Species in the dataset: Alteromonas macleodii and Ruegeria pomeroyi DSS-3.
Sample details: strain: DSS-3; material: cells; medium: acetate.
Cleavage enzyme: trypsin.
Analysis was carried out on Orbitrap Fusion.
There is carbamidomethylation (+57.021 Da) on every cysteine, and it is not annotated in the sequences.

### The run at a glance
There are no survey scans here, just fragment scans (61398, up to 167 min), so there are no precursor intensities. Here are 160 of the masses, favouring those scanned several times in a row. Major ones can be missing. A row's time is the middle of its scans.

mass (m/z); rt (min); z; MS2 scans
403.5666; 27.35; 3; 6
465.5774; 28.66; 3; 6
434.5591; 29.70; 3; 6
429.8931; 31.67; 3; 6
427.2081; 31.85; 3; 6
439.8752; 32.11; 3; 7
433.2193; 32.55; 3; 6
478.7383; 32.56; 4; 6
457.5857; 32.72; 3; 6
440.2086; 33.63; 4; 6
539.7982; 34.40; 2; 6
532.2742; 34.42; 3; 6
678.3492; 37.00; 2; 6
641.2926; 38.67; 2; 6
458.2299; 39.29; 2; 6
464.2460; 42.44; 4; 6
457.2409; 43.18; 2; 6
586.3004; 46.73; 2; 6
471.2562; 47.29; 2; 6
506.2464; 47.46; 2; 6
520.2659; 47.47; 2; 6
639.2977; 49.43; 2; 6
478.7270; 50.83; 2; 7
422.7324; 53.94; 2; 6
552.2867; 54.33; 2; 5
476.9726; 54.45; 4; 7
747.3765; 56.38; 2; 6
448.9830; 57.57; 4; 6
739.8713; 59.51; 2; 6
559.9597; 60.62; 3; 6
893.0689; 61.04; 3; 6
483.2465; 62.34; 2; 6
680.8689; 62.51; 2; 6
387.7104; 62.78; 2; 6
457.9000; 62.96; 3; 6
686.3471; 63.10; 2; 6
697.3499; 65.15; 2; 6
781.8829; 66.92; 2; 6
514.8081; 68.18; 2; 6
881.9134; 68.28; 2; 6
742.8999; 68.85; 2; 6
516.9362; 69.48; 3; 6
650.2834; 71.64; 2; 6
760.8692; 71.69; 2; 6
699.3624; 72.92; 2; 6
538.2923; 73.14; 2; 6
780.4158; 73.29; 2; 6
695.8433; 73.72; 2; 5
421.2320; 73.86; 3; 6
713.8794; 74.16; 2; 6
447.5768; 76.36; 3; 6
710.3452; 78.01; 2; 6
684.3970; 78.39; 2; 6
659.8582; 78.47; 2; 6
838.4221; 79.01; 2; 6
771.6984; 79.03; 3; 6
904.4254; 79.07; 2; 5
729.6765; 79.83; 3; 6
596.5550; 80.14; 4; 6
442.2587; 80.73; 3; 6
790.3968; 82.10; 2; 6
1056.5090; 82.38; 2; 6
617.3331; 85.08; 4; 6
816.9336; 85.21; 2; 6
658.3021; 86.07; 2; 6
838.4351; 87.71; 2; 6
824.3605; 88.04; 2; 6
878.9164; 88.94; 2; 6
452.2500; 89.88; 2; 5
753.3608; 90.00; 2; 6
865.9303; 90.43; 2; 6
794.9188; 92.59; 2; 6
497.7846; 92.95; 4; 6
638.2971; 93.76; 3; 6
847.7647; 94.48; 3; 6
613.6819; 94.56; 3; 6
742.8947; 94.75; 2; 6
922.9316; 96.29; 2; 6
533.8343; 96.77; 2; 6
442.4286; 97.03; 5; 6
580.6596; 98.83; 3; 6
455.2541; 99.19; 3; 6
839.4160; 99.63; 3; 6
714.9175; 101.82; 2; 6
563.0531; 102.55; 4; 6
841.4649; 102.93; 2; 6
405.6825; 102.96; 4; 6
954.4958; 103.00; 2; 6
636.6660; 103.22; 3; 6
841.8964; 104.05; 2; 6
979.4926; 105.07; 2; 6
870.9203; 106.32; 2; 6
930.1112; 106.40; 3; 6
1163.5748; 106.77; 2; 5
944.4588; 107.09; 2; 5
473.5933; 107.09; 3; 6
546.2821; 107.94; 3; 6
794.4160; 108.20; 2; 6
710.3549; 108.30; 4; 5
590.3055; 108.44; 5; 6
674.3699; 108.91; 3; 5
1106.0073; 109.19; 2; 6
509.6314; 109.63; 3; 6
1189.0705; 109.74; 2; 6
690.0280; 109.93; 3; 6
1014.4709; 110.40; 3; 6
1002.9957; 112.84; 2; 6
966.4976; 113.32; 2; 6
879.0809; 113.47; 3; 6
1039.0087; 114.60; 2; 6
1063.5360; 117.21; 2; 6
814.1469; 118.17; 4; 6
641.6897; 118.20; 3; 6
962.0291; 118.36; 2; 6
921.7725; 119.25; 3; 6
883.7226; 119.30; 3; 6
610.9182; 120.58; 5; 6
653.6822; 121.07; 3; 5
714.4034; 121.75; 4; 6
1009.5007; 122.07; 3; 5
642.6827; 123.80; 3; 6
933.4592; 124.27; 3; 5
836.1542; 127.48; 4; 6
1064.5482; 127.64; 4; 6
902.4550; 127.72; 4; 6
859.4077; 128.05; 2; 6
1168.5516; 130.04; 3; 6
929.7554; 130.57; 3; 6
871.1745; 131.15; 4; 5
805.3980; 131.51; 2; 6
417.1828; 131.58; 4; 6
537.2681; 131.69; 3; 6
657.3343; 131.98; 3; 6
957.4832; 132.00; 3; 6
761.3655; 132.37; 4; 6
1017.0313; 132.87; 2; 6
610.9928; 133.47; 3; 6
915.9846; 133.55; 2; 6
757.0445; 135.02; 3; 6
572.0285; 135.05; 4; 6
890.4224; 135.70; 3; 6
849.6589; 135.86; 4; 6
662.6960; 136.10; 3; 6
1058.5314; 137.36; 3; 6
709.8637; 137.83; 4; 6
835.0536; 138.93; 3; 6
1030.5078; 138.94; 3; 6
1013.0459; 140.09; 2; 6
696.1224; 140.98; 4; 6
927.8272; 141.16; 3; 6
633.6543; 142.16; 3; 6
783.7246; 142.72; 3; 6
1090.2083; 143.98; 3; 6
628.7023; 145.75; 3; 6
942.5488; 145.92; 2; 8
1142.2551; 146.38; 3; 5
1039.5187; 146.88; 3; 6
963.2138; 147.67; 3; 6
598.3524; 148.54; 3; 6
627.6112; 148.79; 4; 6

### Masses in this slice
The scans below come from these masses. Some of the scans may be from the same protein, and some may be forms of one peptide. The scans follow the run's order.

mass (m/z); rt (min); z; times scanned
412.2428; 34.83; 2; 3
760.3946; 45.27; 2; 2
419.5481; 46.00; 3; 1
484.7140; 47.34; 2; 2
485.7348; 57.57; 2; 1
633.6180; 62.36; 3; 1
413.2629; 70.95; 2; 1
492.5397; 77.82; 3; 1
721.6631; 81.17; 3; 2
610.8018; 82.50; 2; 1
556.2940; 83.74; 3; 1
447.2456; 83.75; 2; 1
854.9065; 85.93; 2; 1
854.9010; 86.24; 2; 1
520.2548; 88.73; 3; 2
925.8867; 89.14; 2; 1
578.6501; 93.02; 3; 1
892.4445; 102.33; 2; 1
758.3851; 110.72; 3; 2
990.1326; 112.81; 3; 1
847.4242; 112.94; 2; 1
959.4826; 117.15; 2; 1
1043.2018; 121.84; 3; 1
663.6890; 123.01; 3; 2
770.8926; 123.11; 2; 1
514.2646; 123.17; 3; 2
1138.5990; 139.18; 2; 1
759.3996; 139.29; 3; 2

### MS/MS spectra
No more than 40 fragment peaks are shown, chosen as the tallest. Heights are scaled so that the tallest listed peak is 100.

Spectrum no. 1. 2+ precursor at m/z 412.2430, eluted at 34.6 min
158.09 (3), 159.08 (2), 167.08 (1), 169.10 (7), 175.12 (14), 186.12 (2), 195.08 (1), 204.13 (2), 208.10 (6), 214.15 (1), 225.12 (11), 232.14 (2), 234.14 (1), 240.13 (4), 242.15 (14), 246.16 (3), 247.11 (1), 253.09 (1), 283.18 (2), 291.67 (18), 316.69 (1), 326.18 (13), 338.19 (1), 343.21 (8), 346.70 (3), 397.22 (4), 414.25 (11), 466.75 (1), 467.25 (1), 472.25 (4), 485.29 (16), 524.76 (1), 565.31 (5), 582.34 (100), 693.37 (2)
Ranking:
* IQPAAPAR, probable
Fragment matches: y6 582.34, y6^2 291.67, y5 485.29, y1 175.12, b2 242.15, y3-NH3 326.18, b2-NH3 225.12, y4 414.25, y3 343.21, int(PA) 169.10, y6-NH3 565.31, int(PAA) 240.13, y4-NH3 397.22, y2 246.16, y1-NH3 158.09, y7-NH3 693.37, a2 214.15

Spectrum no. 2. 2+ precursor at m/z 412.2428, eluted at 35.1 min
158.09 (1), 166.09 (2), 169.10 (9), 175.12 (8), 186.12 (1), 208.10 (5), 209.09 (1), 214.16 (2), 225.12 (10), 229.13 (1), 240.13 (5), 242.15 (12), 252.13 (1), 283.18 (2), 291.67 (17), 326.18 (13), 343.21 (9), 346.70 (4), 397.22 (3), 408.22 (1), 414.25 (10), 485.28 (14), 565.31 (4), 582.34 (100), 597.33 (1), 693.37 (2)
The same precursor as scan 1. Shared peaks include scan 1's b2, y1, y3, y4, y5, y6 and y6^2.
Ranking:
* IQPAAPAR, probable
Fragment matches: y6 582.34, y6^2 291.67, y5 485.28, y3-NH3 326.18, b2 242.15, y4 414.25, b2-NH3 225.12, y3 343.21, int(PA) 169.10, y1 175.12, int(PAA) 240.13, y6-NH3 565.31, y4-NH3 397.22, y7-NH3 693.37, a2 214.16, y1-NH3 158.09, int(PAAPA) 408.22, y2-NH3 229.13

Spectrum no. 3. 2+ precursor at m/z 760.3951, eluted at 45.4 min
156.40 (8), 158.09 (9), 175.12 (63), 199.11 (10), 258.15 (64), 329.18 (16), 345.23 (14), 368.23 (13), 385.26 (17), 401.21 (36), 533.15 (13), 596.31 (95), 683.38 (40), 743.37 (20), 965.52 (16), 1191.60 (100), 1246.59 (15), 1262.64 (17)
Ranking:
* SGLAPEGPQPGKPER, probable
Protein: 2,4-dienoyl-CoA reductase (fadH, Q5LMH7)
Fragment matches: y11 1191.60, y11^2 596.31, b3 258.15, y1 175.12, y6 683.38, y3 401.21, y12 1262.64, y9 965.52, b4 329.18, y1-NH3 158.09

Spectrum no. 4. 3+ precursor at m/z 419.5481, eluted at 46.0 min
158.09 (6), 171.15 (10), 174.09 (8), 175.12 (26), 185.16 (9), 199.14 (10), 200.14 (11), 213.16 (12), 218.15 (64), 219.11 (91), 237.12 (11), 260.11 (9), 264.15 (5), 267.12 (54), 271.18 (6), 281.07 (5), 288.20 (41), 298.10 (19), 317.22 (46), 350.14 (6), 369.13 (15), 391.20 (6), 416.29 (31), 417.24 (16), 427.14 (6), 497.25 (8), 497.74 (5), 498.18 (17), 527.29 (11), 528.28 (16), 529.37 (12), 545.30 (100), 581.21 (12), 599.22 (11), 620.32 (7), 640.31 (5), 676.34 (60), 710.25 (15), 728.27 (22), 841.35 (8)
Ranking:
* ACHETELVVAK, secure
Protein: 2,4-dienoyl-CoA reductase (fadH, Q5LMH7)
Fragment matches: y2 218.15, y3 317.22, y4 416.29, b6 728.27, b4 498.18, b3 369.13, b6-H2O 710.25, b5-H2O 581.21, y5 529.37, b5 599.22, y2-H2O 200.14, b7 841.35, int(CHE) 427.14

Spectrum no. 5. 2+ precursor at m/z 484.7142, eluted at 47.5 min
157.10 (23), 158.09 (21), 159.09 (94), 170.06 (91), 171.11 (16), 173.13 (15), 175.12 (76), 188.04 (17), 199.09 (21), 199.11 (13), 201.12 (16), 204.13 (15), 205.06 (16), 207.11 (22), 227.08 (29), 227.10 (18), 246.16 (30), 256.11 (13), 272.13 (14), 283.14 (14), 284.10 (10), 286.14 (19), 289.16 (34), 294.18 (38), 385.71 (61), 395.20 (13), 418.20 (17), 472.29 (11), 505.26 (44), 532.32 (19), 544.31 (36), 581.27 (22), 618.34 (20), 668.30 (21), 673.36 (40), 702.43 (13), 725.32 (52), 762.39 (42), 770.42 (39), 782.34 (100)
Ranking:
* WGGSYENR, secure
Protein: 2,4-dienoyl-CoA reductase (fadH, Q5LMH7)
Fragment matches: y7 782.34, imm(W) 159.09, y1 175.12, y6 725.32, y2 289.16, y4 581.27, y1-NH3 158.09, y5 668.30, y3 418.20, y2-NH3 272.13

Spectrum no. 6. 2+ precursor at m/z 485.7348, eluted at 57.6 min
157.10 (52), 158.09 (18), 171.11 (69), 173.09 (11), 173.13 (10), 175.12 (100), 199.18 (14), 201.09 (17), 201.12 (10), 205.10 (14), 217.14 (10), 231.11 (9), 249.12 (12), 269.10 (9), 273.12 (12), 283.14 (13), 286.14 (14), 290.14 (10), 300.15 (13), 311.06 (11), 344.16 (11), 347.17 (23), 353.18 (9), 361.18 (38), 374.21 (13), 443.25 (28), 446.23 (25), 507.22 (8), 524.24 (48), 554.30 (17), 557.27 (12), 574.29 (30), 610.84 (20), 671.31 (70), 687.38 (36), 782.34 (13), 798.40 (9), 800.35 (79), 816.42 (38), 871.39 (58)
Ranking:
* VAEFYADR, secure
Protein: 2,4-dienoyl-CoA reductase (fadH, Q5LMH7)
Fragment matches: y1 175.12, y6 800.35, y5 671.31, b2 171.11, y7 871.39, y4 524.24, y3 361.18, y1-NH3 158.09, int(AE) 201.09, y6-H2O 782.34, b3 300.15, y2-NH3 273.12, y3-NH3 344.16, int(AE-CO) 173.09, y2 290.14, y4-NH3 507.22

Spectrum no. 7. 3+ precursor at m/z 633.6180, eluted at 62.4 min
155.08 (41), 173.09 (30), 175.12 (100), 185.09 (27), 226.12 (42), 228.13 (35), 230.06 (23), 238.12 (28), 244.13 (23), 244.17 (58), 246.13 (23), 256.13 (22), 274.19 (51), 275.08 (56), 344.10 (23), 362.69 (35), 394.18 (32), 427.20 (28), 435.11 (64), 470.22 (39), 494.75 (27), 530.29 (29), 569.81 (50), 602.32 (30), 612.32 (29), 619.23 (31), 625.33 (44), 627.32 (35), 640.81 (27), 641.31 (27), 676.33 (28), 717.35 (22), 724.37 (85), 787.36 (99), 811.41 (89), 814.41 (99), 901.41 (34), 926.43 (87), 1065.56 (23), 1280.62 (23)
Ranking:
* CNCIAPGTVDSPSLHDR, secure
Protein: Oxidoreductase, short chain dehydrogenase/reductase family (SPO2427, Q5LQR1)
Fragment matches: y1 175.12, y7 811.41, y8 926.43, y6 724.37, b3 435.11, b2 275.08, int(APG) 226.12, int(PG) 155.08, int(PGTVD) 470.22, y6^2 362.69, y5 627.32, b5 619.23, y13^2 676.33, int(PGT-H2O) 238.12, y3 427.20, y12^2 isotope 641.31, int(SP) 185.09, y12^2 640.81, y12 1280.62, int(PGT) 256.13

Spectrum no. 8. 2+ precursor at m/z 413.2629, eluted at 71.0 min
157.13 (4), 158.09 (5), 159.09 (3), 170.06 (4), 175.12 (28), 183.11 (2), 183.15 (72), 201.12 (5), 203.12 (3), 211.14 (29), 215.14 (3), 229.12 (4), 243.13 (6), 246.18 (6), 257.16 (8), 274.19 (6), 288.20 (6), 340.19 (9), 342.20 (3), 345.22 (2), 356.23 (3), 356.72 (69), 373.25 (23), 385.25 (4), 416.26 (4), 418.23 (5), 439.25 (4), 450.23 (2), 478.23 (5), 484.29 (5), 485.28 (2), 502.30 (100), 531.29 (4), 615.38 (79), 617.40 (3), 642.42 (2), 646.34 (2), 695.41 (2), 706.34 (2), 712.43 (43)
Ranking:
* LPIEVVR, secure
Protein: 2,4-dienoyl-CoA reductase (fadH, Q5LMH7)
Fragment matches: y4 502.30, y5 615.38, a2 183.15, y6^2 356.72, y6 712.43, b2 211.14, y1 175.12, y3 373.25, int(PIE) 340.19, y2-NH3 257.16, y2 274.19, int(IE) 243.13, y1-NH3 158.09, int(EV-CO) 201.12, y4-H2O 484.29, int(EV) 229.12, int(PIEV) 439.25, y3-NH3 356.23, int(IEV) 342.20, int(IE-CO) 215.14, y4-NH3 485.28, y6-NH3 695.41
Probably mixed in: KGEYIDIGDVK (3+), giving y2 246.18, y4 418.23, b4 478.23, y6 646.34, b6 706.34

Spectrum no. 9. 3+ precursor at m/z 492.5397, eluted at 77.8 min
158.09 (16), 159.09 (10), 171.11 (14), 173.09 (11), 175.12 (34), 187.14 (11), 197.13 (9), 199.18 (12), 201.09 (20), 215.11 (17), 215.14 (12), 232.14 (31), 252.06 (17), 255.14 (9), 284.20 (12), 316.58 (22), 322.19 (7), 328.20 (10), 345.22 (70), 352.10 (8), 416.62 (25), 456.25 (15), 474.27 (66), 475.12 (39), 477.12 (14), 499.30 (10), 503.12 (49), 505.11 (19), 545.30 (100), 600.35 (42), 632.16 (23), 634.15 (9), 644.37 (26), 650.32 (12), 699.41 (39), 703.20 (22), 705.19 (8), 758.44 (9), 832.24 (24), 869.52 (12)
Ranking: no reliable match

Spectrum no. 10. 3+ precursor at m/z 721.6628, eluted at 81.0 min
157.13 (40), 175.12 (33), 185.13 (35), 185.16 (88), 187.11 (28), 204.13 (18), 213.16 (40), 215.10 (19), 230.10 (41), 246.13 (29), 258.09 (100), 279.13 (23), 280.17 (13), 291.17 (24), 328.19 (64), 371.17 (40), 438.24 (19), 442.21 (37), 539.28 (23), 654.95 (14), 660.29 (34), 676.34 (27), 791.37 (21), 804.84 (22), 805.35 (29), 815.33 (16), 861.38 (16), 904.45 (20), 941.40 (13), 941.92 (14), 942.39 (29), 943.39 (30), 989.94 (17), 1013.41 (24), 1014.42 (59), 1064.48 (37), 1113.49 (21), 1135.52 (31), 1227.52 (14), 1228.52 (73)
Ranking:
* IAPCIACNQACLDHTFSGK, secure
Protein: 2,4-dienoyl-CoA reductase (fadH, Q5LMH7)
Fragment matches: int(PCI) 371.17, a2 157.13, y9 1064.48, b4 442.21, b2 185.13, y17^3 660.29, y10 1135.52, y14^2 isotope 805.35, y2-NH3 187.11, y6 676.34, y3 291.17, y5 539.28, y14^2 804.84, y7 791.37, y8 904.45, y4 438.24, y2 204.13, y17^2 989.94, y15^2 861.38, y16^2 941.40

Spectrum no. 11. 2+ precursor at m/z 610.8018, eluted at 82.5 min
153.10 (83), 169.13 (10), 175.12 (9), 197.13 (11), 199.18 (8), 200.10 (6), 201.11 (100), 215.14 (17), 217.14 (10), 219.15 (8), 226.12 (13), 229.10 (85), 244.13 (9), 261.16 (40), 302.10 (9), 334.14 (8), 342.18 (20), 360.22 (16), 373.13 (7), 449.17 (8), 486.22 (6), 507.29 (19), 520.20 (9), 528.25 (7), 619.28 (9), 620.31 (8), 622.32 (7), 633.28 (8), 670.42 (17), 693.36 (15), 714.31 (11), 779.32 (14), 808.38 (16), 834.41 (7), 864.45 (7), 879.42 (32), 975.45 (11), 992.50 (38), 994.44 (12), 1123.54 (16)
Ranking:
* PMLADADFVNK, secure
Protein: 2,4-dienoyl-CoA reductase (fadH, Q5LMH7)
Fragment matches: a2 201.11, b2 229.10, y2 261.16, y9 992.50, y8 879.42, b3 342.18, y4 507.29, y3 360.22, y7 808.38, y10 1123.54, y6 693.36, b7 714.31, int(DAD) 302.10, y2-NH3 244.13, int(DADF) 449.17, int(ADF) 334.14, int(ADAD) 373.13, b5 528.25, y5 622.32

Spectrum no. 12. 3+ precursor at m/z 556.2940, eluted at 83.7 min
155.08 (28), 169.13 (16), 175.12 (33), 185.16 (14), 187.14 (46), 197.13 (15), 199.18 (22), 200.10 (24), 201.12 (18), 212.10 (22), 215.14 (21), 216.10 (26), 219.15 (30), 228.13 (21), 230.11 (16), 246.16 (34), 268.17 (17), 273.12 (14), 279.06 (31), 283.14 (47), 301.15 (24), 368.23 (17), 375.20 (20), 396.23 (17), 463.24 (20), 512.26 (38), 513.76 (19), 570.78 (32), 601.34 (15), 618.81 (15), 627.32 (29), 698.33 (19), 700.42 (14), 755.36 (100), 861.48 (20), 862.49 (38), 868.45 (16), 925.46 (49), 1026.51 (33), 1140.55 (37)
Ranking:
* AGATIINTGIGWHEAR, secure
Protein: 2,4-dienoyl-CoA reductase (fadH, Q5LMH7)
Fragment matches: y6 755.36, y8 925.46, b4-H2O 283.14, int(TI-CO) 187.14, y4 512.26, y10 1140.55, y2 246.16, y9 1026.51, y1 175.12, y10^2 570.78, y11^2 627.32, int(NT) 216.10, b3 200.10, b4 301.15, int(GAT-H2O) 212.10, int(TI) 215.14, int(IN) 228.13, y8^2 463.24, y3 375.20, y9^2 513.76, y5 698.33, b5-H2O 396.23, int(GAT) 230.11, int(TI-H2O) 197.13, y11-NH3^2 618.81, int(NTG) 273.12

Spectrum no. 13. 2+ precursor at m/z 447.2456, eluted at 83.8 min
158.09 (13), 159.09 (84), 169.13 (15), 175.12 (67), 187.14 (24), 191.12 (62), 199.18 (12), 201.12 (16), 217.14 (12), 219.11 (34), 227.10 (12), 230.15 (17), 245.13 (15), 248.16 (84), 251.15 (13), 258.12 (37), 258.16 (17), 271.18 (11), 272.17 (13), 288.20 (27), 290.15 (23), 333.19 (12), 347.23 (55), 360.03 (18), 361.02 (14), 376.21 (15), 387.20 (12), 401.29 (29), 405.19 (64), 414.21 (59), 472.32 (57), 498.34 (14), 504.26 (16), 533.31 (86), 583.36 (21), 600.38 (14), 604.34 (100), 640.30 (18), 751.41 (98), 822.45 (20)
Ranking:
* AAFAWVTK, secure
Protein: 2,4-dienoyl-CoA reductase (fadH, Q5LMH7)
Fragment matches: y5 604.34, y6 751.41, y4 533.31, y2 248.16, imm(W) 159.09, int(FAW) 405.19, int(AF-CO) 191.12, y3 347.23, int(AW) 258.12, int(AF) 219.11, b3 290.15, y7 822.45, y2-H2O 230.15, int(FAWV) 504.26, int(VT) 201.12, y6^2 376.21, int(WVT) 387.20
Probably mixed in: YLHPEVQALIR (3+), giving y1 175.12, y2 288.20, y3 401.29, b3 414.21, y4 472.32, y5 600.38, b5 640.30

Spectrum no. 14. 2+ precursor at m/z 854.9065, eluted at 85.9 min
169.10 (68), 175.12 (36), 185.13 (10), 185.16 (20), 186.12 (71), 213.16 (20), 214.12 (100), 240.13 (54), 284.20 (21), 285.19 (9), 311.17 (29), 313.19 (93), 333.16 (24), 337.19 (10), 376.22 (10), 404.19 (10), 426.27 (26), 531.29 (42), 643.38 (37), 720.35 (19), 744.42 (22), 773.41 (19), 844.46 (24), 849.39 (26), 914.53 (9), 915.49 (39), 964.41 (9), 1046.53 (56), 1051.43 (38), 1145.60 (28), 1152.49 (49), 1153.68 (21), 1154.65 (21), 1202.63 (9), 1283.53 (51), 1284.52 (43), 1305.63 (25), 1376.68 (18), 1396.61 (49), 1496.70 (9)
Ranking:
* NVVLMTSDEGGSWSAR, probable
Protein: Branched-chain amino acid ABC transporter, periplasmic branched-chain amino acid binding protein (SPO1830, Q5LSD8)
Fragment matches: b2 214.12, b3 313.19, a2 186.12, y12 1283.53, y11 1152.49, y13 1396.61, y10 1051.43, y1 175.12, y8 849.39, b4 426.27, int(VL) 213.16, int(VL-CO) 185.16, y7 720.35, y9 964.41, a3 285.19
Probably mixed in: LAVISGSASGASPAPAAPAAAVTPAVATGK (3+), giving b2 185.13, b3 284.20, y4 376.22, y7 643.38, y8 744.42, y10 914.53

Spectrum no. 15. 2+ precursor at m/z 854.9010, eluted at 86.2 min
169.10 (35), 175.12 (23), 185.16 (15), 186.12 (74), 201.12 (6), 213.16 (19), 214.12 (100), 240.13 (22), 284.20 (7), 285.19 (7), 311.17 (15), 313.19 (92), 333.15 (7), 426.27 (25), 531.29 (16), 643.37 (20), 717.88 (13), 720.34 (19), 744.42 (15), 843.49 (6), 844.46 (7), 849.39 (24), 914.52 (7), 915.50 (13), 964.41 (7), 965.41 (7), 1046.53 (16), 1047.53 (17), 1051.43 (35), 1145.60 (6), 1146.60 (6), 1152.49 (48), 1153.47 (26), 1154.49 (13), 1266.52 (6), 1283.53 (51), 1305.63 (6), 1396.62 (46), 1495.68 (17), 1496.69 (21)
The same precursor as scan 14 and at about the same time. Recurring here: that scan's y1, y7, y8, y9, y10, y11, y12 and y13.
Ranking:
* NVVLMTSDEGGSWSAR, secure
Protein: Branched-chain amino acid ABC transporter, periplasmic branched-chain amino acid binding protein (SPO1830, Q5LSD8)
Fragment matches: b2 214.12, b3 313.19, a2 186.12, y12 1283.53, y11 1152.49, y13 1396.62, y10 1051.43, b4 426.27, y8 849.39, y1 175.12, y14 isotope 1496.69, int(VL) 213.16, y7 720.34, y14 1495.68, int(VL-CO) 185.16, y9 isotope 965.41, y9 964.41, a3 285.19
Probably mixed in: LAVISGSASGASPAPAAPAAAVTPAVATGK (3+), giving b3 284.20, y7 643.37, y8 744.42, y9 843.49, y10 914.52

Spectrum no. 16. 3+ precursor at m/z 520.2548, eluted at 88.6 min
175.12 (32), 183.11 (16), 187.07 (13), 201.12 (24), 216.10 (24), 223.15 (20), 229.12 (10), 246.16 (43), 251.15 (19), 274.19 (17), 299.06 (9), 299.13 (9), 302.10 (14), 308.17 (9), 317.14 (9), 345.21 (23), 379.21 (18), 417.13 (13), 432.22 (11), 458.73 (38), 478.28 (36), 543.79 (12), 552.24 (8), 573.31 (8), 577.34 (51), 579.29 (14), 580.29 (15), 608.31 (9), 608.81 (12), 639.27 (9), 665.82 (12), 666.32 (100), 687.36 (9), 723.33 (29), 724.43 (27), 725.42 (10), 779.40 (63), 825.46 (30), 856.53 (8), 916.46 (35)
Ranking:
* IDDEGLHISFGEAR, secure
Protein: 2,4-dienoyl-CoA reductase (fadH, Q5LMH7)
Fragment matches: y6 666.32, y7 779.40, y2 246.16, y8^2 458.73, y8 916.46, y1 175.12, y13^2 723.33, a2 201.12, int(LH-CO) 223.15, int(LH) 251.15, y5 579.29, int(DEG) 302.10, int(DDEG) 417.13, int(EG) 187.07, y12^2 665.82, y11^2 isotope 608.81, y10^2 543.79, y4 432.22, b2 229.12, y11^2 608.31, int(GLH) 308.17

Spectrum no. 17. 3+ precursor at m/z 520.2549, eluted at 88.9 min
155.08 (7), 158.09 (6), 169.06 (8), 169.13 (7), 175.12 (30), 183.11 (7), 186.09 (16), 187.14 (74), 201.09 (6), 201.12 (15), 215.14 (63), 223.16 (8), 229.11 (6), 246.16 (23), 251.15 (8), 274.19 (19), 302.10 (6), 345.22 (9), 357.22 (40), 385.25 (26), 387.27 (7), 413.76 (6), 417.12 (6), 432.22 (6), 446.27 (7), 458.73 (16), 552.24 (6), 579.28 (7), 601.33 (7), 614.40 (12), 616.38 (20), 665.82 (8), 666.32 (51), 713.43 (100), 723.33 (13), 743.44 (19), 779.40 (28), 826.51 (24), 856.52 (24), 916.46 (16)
The same precursor as scan 16 and at about the same time. The peaks in common include scan 16's y4, y5, y6, y7, y8, y8^2, y12^2 and y13^2.
Ranking:
* IDDEGLHISFGEAR, secure
Protein: 2,4-dienoyl-CoA reductase (fadH, Q5LMH7)
Fragment matches: y6 666.32, y1 175.12, y7 779.40, y2 246.16, y8 916.46, y8^2 458.73, a2 201.12, y13^2 723.33, y12^2 665.82, y5 579.28, y1-NH3 158.09, int(DEG) 302.10, b2 229.11, int(DDEG) 417.12, y4 432.22
Probably mixed in: TILPGLTVAR (2+), giving b2 215.14, y4 446.27, y6 616.38, y7 713.43, y8 826.51

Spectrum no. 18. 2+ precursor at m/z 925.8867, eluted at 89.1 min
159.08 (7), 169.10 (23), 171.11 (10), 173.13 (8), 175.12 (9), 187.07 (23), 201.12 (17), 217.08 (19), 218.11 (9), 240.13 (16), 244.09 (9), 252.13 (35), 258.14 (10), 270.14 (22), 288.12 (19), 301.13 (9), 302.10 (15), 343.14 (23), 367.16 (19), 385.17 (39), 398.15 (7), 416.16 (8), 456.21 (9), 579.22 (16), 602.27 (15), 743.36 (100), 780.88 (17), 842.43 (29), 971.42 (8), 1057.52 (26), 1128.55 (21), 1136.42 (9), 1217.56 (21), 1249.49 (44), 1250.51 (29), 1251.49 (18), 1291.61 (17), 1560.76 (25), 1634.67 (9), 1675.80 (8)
Ranking:
* ISCFYYHYDPATDAGA, probable
Protein: Glyoxalase/fosfomycin resistance/dioxygenase domain-containing protein (SPO0922, Q5LUY0)
Fragment matches: b9 1249.49, b3-H2O 343.14, b2 201.12, y7 602.27, y3 218.11, a2 173.13

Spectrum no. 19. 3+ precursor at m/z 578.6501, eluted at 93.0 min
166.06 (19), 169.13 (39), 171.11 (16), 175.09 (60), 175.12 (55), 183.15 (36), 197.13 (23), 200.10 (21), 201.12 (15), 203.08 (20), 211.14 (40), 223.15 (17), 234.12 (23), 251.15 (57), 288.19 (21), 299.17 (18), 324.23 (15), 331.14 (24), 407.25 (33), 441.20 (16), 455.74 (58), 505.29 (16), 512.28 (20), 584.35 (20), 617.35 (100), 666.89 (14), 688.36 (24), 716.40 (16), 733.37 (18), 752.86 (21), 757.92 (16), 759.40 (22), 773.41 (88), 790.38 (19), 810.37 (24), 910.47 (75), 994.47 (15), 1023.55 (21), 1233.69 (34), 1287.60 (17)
Ranking:
* AMQAVPLLHGAEVIER, secure
Protein: Oxidoreductase, FAD-binding protein (SPO3552, Q5LML1)
Fragment matches: y11^2 617.35, y7 773.41, y8 910.47, a2 175.09, y8^2 455.74, int(LH) 251.15, y1 175.12, int(PL) 211.14, int(VP-CO) 169.13, int(PL-CO) 183.15, y11 1233.69, b3 331.14, int(VP) 197.13, y9 1023.55, int(QA) 200.10, y9^2 512.28, b2 203.08, int(QAV) 299.17, int(LH-CO) 223.15, int(AV) 171.11, y14-NH3^2 757.92, y6 716.40, int(PLL) 324.23, y12^2 666.89

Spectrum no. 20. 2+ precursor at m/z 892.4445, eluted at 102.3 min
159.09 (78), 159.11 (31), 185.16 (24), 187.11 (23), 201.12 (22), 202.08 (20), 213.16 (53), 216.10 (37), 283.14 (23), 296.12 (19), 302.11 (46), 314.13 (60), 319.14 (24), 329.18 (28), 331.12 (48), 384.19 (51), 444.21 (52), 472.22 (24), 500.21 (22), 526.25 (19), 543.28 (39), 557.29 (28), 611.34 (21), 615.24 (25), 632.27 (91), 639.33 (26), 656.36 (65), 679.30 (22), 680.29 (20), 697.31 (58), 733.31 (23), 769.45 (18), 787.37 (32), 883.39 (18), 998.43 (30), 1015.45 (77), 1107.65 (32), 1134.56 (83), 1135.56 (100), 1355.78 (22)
Ranking:
* VLISNEIPANTPTDWN, probable
Protein: Branched-chain amino acid ABC transporter, periplasmic branched-chain amino acid binding protein (SPO1830, Q5LSD8)
Fragment matches: y5 632.27, imm(W) 159.09, y9 1015.45, b6 656.36, int(PTD) 314.13, b2 213.16, int(ISNE) 444.21, int(PANT) 384.19, int(SNE) 331.12, y2-NH3 302.11, y9-NH3 998.43, b6-NH3 639.33, y5-NH3 615.24, a2 185.16, y2 319.14, y6 733.31, int(PAN) 283.14, int(PTDW) 500.21, int(PTD-H2O) 296.12, b7 769.45

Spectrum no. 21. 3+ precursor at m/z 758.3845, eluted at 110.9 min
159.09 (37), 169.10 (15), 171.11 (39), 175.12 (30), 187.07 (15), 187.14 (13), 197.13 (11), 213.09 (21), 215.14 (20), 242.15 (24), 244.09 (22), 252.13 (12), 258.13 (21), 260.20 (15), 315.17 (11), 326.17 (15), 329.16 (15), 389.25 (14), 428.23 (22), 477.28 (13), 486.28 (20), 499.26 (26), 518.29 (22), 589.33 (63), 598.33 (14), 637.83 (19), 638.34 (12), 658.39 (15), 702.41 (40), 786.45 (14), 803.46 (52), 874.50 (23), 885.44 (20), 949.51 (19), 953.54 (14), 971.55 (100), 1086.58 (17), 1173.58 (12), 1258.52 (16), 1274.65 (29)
Ranking:
* AVAWAVEQSGSTDPATLAETLR, secure
Protein: Branched-chain amino acid ABC transporter, periplasmic branched-chain amino acid binding protein (SPO1830, Q5LSD8)
Fragment matches: y9 971.55, y5 589.33, y7 803.46, y6 702.41, b2 171.11, imm(W) 159.09, y1 175.12, y12 1274.65, b5 499.26, b3 242.15, y8 874.50, b4 428.23, y4 518.29, int(DP) 213.09, y9^2 486.28, int(TL) 215.14, y12^2 637.83, y10 1086.58, int(AWA) 329.16, int(PA) 169.10, y9-H2O 953.54, b6 598.33, y3 389.25, int(TL-CO) 187.14, y9-H2O^2 477.28, int(TL-H2O) 197.13

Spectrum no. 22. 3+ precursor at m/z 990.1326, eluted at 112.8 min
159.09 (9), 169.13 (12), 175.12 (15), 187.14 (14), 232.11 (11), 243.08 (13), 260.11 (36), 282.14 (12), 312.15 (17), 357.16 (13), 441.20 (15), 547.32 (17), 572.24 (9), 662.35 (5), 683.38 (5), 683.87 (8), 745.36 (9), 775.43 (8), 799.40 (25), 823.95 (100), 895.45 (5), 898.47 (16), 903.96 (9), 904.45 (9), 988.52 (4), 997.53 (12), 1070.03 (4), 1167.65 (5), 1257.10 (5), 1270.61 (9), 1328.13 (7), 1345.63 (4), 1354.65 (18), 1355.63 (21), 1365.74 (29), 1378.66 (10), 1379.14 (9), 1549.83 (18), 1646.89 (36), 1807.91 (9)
Ranking:
* VCPVDEMGSWCPPSPTGLVVHDTLSAR isolated at M+1, secure
Protein: Oxidoreductase, FAD-binding protein (SPO3552, Q5LML1)
Fragment matches: y16^2 823.95, b2 260.11, y16 1646.89, y13 1365.74, y7 799.40, y15 1549.83, y25^2 1354.65, int(PVD) 312.15, y5 547.32, y8 898.47, int(PVDE) 441.20, y1 175.12, b3 357.16, y9 997.53, int(PPS) 282.14, a2 232.11, y17^2 903.96, int(PVDEM) 572.24, imm(W) 159.09, y15^2 775.43, y17-NH3^2 895.45, y13^2 683.38, y11 1167.65, y6 662.35, y25-H2O^2 1345.63

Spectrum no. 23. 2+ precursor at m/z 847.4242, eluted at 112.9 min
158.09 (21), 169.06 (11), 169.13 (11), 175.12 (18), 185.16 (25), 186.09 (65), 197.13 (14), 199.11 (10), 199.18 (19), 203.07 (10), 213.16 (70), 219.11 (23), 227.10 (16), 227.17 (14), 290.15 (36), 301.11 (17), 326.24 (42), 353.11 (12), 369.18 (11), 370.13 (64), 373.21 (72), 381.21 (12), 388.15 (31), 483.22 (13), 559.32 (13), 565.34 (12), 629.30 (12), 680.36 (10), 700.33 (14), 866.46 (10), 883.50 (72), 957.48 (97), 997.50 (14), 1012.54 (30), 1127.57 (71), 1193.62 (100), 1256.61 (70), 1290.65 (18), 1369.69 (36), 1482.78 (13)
Ranking:
* NADSIPVMSVDAISFK, secure
Protein: Branched-chain amino acid ABC transporter, periplasmic branched-chain amino acid binding protein (SPO1830, Q5LSD8)
Fragment matches: y11 1193.62, b2 186.09, b4-H2O 370.13, b4 388.15, a2 158.09, b3 301.11, y9 997.50, b5-H2O 483.22, y3 381.21, int(PVMSVD) 629.30, b2-NH3 169.06, y6 680.36, y8 866.46
Probably mixed in: VLLIEDEPNIAEAIR (2+), giving y1 175.12, b2 213.16, b3 326.24, y5 559.32, y8 883.50, y9 1012.54, y10 1127.57, y11 1256.61, y12 1369.69, y13 1482.78

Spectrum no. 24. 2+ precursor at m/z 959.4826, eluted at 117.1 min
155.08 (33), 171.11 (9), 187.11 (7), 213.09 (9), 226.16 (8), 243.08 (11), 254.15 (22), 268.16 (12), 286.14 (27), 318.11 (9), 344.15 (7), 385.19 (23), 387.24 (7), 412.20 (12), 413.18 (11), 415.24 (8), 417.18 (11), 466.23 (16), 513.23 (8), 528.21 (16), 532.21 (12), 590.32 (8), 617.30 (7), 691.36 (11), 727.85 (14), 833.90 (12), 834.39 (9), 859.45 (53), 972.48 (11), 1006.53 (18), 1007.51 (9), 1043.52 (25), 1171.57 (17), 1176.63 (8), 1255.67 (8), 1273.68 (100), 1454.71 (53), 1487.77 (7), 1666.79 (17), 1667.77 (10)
Ranking:
* EMGIDVPGLFPATGADTVK, probable
Protein: Branched-chain amino acid ABC transporter, periplasmic branched-chain amino acid binding protein (SPO1830, Q5LSD8)
Fragment matches: y13 1273.68, y9 859.45, int(GID) 286.14, int(VPG) 254.15, y10 1006.53, b5-H2O 528.21, int(PGL) 268.16, b4-H2O 413.18, int(MGID) 417.18, b2-H2O 243.08, y7 691.36, b3 318.11, int(PATGAD) 513.23, int(PGLF) 415.24, y12 1176.63, y13-H2O 1255.67, y6 590.32, y15 1487.77

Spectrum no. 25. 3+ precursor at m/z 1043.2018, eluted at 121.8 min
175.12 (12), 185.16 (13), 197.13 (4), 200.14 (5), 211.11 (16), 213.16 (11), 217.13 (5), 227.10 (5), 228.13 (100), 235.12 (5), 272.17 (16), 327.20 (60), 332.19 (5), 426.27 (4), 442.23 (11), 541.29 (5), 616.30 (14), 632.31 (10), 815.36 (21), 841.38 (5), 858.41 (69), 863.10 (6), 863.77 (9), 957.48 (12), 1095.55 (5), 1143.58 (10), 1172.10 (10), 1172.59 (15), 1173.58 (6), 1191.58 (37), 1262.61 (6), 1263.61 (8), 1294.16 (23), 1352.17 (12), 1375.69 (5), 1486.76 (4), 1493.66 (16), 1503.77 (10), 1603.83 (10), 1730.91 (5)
Ranking:
* VQVVDPFGPGAGSSGGLVGALAPHVPENWNAK, probable
Protein: Oxidoreductase, FAD-binding protein (SPO3552, Q5LML1)
Fragment matches: b2 228.13, y7 858.41, b3 327.20, y10 1191.58, y27^2 1294.16, b2-NH3 211.11, y25^2 isotope 1172.59, int(LV-CO) 185.16, y8 957.48, int(LV) 213.16, int(QVVD) 442.23, y5 632.31, y14 1503.77, y24^2 1143.58, y25^2 1172.10, y11 isotope 1263.61, y10-H2O 1173.58, y11 1262.61, y3 332.19, y7-NH3 841.38, int(PH) 235.12, int(PE) 227.10, y12 1375.69, b5 541.29, a2 200.14, b4 426.27, int(VP) 197.13

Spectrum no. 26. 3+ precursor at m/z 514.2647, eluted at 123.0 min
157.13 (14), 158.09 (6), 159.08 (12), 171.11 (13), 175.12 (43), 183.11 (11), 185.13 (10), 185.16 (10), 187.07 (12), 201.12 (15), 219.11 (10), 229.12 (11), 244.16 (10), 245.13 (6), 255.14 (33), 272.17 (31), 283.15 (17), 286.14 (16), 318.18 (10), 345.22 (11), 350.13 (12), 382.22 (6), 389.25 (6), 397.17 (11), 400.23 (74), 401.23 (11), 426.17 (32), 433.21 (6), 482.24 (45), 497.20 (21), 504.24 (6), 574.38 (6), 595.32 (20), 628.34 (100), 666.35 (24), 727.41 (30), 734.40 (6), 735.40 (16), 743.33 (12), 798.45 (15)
Ranking:
* FYDAVFAVLDQPR, secure
Protein: Glyoxalase/fosfomycin resistance/dioxygenase domain-containing protein (SPO0922, Q5LUY0)
Fragment matches: y5 628.34, y3 400.23, y1 175.12, y2-NH3 255.14, b3 426.17, y2 272.17, y6 727.41, b4 497.20, a2 283.15, int(DAV) 286.14, y7 798.45, int(LD-CO) 201.12, int(AV) 171.11, int(DA) 187.07, int(YDA) 350.13, int(DA-CO) 159.08, int(LD) 229.12, int(AVF) 318.18, int(FA) 219.11, y3-H2O 382.22, y1-NH3 158.09, int(DAVF) 433.21

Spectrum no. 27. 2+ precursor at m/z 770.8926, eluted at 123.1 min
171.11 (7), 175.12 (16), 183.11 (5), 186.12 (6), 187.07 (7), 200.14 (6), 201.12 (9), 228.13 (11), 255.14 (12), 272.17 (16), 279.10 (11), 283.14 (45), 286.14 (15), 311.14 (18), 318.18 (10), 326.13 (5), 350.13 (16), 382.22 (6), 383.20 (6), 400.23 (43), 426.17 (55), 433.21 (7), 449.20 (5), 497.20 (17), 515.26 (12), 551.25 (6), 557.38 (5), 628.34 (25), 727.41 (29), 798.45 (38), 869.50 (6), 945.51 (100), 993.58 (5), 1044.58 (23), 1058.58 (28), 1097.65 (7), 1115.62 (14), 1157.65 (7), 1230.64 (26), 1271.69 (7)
The same neutral mass as scan 26, at another charge and at about the same time. The peaks in common include that scan's b3, b4, y1, y2, y3, y5, y6 and y7.
Ranking:
* FYDAVFAVLDQPR, secure
Protein: Glyoxalase/fosfomycin resistance/dioxygenase domain-containing protein (SPO0922, Q5LUY0)
Fragment matches: y8 945.51, b3 426.17, a2 283.14, y3 400.23, y7 798.45, y6 727.41, y11 1230.64, y5 628.34, y9 1044.58, b2 311.14, b4 497.20, y2 272.17, int(YDA) 350.13, y1 175.12, int(DAV) 286.14, y10 1115.62, y4 515.26, y2-NH3 255.14, int(YD) 279.10, int(AVF) 318.18, int(DAVF) 433.21, int(AV) 171.11, int(DA) 187.07, y3-NH3 383.20, y3-H2O 382.22, int(YDAV) 449.20

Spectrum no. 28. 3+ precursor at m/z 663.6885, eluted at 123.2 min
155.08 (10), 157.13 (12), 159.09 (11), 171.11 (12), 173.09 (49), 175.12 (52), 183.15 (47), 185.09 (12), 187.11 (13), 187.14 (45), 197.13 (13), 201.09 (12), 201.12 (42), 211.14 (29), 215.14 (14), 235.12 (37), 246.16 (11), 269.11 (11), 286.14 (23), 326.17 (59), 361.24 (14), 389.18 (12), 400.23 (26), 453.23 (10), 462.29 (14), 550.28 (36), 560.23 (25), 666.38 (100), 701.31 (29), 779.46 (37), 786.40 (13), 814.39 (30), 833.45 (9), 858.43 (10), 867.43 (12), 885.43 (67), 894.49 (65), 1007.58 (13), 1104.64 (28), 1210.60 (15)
Ranking:
* TAYPHMLAPLDLGFTTLK, secure
Protein: 2,4-dienoyl-CoA reductase (fadH, Q5LMH7)
Fragment matches: y6 666.38, b8 885.43, y8 894.49, int(PLD) 326.17, b2 173.09, int(PL-CO) 183.15, int(TL-CO) 187.14, y7 779.46, int(PH) 235.12, int(PHMLA) 550.28, b7 814.39, int(PL) 211.14, b6 701.31, y10 1104.64, int(DLG) 286.14, b11 1210.60, y3 361.24, y4 462.29, int(TL) 215.14, int(TL-H2O) 197.13, y9 1007.58, int(LG) 171.11, int(HM) 269.11, int(HMLA) 453.23, b2-H2O 155.08

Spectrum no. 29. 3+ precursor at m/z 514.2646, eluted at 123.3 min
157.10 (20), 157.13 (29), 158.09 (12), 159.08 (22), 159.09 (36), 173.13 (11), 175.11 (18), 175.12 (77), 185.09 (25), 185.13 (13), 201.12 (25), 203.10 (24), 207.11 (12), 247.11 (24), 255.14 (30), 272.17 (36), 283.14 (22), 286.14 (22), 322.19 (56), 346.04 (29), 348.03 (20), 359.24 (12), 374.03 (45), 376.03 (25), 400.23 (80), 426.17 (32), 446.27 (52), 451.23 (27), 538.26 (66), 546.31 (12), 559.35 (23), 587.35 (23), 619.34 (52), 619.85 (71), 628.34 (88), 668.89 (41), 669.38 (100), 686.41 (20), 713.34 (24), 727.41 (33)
Same precursor as scan 26 and at about the same time. Shared peaks include that scan's b3, y1, y2, y3, y5 and y6.
Ranking:
* FYDAVFAVLDQPR, secure
Protein: Glyoxalase/fosfomycin resistance/dioxygenase domain-containing protein (SPO0922, Q5LUY0)
Fragment matches: y5 628.34, y3 400.23, y1 175.12, y2 272.17, y6 727.41, b3 426.17, y2-NH3 255.14, a2 283.14, int(DAV) 286.14, y1-NH3 158.09

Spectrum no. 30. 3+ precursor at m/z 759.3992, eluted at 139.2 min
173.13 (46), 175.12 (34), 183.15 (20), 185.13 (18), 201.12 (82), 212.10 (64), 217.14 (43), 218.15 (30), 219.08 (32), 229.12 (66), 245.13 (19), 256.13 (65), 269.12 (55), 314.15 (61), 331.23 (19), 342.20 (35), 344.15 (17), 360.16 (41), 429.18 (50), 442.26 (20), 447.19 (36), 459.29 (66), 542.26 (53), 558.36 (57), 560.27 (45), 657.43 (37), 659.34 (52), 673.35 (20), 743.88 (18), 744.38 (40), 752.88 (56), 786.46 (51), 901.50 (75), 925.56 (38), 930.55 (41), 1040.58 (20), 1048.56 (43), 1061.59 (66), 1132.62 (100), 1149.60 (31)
Ranking:
* LSMIDLVPNGSTFDEVVQLAK, secure
Protein: 2,4-dienoyl-CoA reductase (fadH, Q5LMH7)
Fragment matches: b2 201.12, y8 901.50, y4 459.29, int(ID) 229.12, int(PN) 212.10, b3-H2O 314.15, y5 558.36, y14^2 752.88, int(PNG) 269.12, b5-H2O 542.26, y7 786.46, a2 173.13, b5 560.27, y9 1048.56, int(MI-CO) 217.14, int(MID) 360.16, y14-NH3^2 744.38, y6 657.43, int(SMID) 447.19, int(IDL) 342.20, int(SM) 219.08, y10 1149.60, y2 218.15, y4-NH3 442.26, b6 673.35, int(MI) 245.13, y3 331.23, int(LA) 185.13, y14-H2O^2 743.88, int(DEV) 344.15

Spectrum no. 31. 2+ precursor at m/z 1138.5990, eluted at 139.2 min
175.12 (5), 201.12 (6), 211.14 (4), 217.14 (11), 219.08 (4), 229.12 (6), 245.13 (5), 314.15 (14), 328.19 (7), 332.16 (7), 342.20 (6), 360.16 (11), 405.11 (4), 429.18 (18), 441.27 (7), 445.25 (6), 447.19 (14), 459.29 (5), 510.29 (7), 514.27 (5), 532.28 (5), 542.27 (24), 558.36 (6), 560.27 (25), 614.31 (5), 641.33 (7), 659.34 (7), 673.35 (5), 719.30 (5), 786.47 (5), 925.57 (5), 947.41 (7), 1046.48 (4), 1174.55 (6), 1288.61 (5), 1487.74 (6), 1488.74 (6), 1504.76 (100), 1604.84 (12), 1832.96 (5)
Same neutral mass as scan 30, in a different charge state and at about the same time. Recurring here: that scan's b2, b5, y4, y5 and y7.
Ranking:
* LSMIDLVPNGSTFDEVVQLAK, probable
Protein: 2,4-dienoyl-CoA reductase (fadH, Q5LMH7)
Fragment matches: y14 1504.76, b5 560.27, b5-H2O 542.27, int(SMID) 447.19, b3-H2O 314.15, int(MI-CO) 217.14, int(MID) 360.16, b3 332.16, int(DLV) 328.19, int(IDLV) 441.27, int(ID) 229.12, b2 201.12, y14-NH3 isotope 1488.74, b4 445.25, int(IDL) 342.20, y5 558.36, y14-NH3 1487.74, y4 459.29, int(MI) 245.13, y7 786.47, a5 532.28, int(SM) 219.08

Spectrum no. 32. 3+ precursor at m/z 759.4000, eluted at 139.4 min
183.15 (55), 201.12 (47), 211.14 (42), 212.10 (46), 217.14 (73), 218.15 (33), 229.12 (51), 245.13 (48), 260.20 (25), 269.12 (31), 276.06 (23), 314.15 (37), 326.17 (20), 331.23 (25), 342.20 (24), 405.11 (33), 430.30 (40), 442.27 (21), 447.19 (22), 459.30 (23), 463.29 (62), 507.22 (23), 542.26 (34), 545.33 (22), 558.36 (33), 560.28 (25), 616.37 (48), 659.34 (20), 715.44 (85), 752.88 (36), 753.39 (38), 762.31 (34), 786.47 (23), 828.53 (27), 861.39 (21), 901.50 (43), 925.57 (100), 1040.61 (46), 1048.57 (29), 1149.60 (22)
The same precursor as scan 30 and at about the same time. Shared peaks include scan 30's y3, y4, y5, y7, y8, y9, y10 and y14^2.
Ranking:
* LSMIDLVPNGSTFDEVVQLAK, secure
Protein: 2,4-dienoyl-CoA reductase (fadH, Q5LMH7)
Fragment matches: b2 201.12, y8 901.50, parent-H2O^3 753.39, b3-H2O 314.15, y14^2 752.88, b5-H2O 542.26, y5 558.36, y2 218.15, int(PNG) 269.12, y9 1048.57, b5 560.28, y3 331.23, int(IDL) 342.20, y7 786.47, y4 459.30, y10 1149.60, int(SMID) 447.19, y4-NH3 442.27

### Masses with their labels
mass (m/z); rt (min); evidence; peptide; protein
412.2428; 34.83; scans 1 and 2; IQPAAPAR; -
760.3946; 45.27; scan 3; SGLAPEGPQPGKPER; fadH
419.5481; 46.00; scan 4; ACHETELVVAK; fadH
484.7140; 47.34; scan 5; WGGSYENR; fadH
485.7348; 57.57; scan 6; VAEFYADR; fadH
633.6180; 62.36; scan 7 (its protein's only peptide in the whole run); CNCIAPGTVDSPSLHDR; Oxidoreductase, short chain dehydrogenase/reductase family (Q5LQR1) (rests on one peptide)
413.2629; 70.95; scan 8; LPIEVVR; fadH
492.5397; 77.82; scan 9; unassigned; -
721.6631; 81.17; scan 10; IAPCIACNQACLDHTFSGK; fadH
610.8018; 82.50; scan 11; PMLADADFVNK; fadH
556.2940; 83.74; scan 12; AGATIINTGIGWHEAR; fadH
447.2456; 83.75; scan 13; AAFAWVTK; fadH
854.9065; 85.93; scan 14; NVVLMTSDEGGSWSAR; Branched-chain amino acid ABC transporter, periplasmic branched-chain amino acid binding protein (Q5LSD8)
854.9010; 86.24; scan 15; NVVLMTSDEGGSWSAR; Branched-chain amino acid ABC transporter, periplasmic branched-chain amino acid binding protein (Q5LSD8)
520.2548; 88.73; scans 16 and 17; IDDEGLHISFGEAR; fadH
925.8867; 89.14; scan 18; ISCFYYHYDPATDAGA; Glyoxalase/fosfomycin resistance/dioxygenase domain-containing protein (Q5LUY0)
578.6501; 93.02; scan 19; AMQAVPLLHGAEVIER; Oxidoreductase, FAD-binding protein (Q5LML1)
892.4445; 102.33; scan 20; VLISNEIPANTPTDWN; Branched-chain amino acid ABC transporter, periplasmic branched-chain amino acid binding protein (Q5LSD8)
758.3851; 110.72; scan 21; AVAWAVEQSGSTDPATLAETLR; Branched-chain amino acid ABC transporter, periplasmic branched-chain amino acid binding protein (Q5LSD8)
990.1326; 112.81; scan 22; VCPVDEMGSWCPPSPTGLVVHDTLSAR isolated at M+1; Oxidoreductase, FAD-binding protein (Q5LML1)
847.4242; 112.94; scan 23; NADSIPVMSVDAISFK; Branched-chain amino acid ABC transporter, periplasmic branched-chain amino acid binding protein (Q5LSD8)
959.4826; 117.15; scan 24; EMGIDVPGLFPATGADTVK; Branched-chain amino acid ABC transporter, periplasmic branched-chain amino acid binding protein (Q5LSD8)
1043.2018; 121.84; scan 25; VQVVDPFGPGAGSSGGLVGALAPHVPENWNAK; Oxidoreductase, FAD-binding protein (Q5LML1)
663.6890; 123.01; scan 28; TAYPHMLAPLDLGFTTLK; fadH
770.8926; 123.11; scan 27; FYDAVFAVLDQPR; Glyoxalase/fosfomycin resistance/dioxygenase domain-containing protein (Q5LUY0)
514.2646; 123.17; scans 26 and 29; FYDAVFAVLDQPR; Glyoxalase/fosfomycin resistance/dioxygenase domain-containing protein (Q5LUY0)
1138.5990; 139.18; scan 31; LSMIDLVPNGSTFDEVVQLAK; fadH
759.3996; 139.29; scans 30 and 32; LSMIDLVPNGSTFDEVVQLAK; fadH

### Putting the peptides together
- Scans 3, 4, 5, 6, 8, 10, 11, 12, 13, 16, 17, 28, 30, 31 and 32: 12 peptides of 2,4-dienoyl-CoA reductase (fadH, Q5LMH7). These scans cover residues 2-19, 40-47, 184-191, 194-200, 216-236, 241-256, 267-274, 313-323, 332-350, 360-370, 542-556 and 600-613 of its 675 residues.
- Scans 14, 15, 20, 21, 23 and 24: 5 peptides of Branched-chain amino acid ABC transporter, periplasmic branched-chain amino acid binding protein (SPO1830, Q5LSD8). These scans cover residues 158-173, 292-348 and 369-384 of its 384 residues.
- Scans 18, 26, 27 and 29: 2 peptides of Glyoxalase/fosfomycin resistance/dioxygenase domain-containing protein (SPO0922, Q5LUY0). These scans cover residues 18-30 and 121-136 of its 136 residues.
- Scans 19, 22 and 25: 3 peptides of Oxidoreductase, FAD-binding protein (SPO3552, Q5LML1). These scans cover residues 29-60, 125-151 and 266-281 of its 347 residues.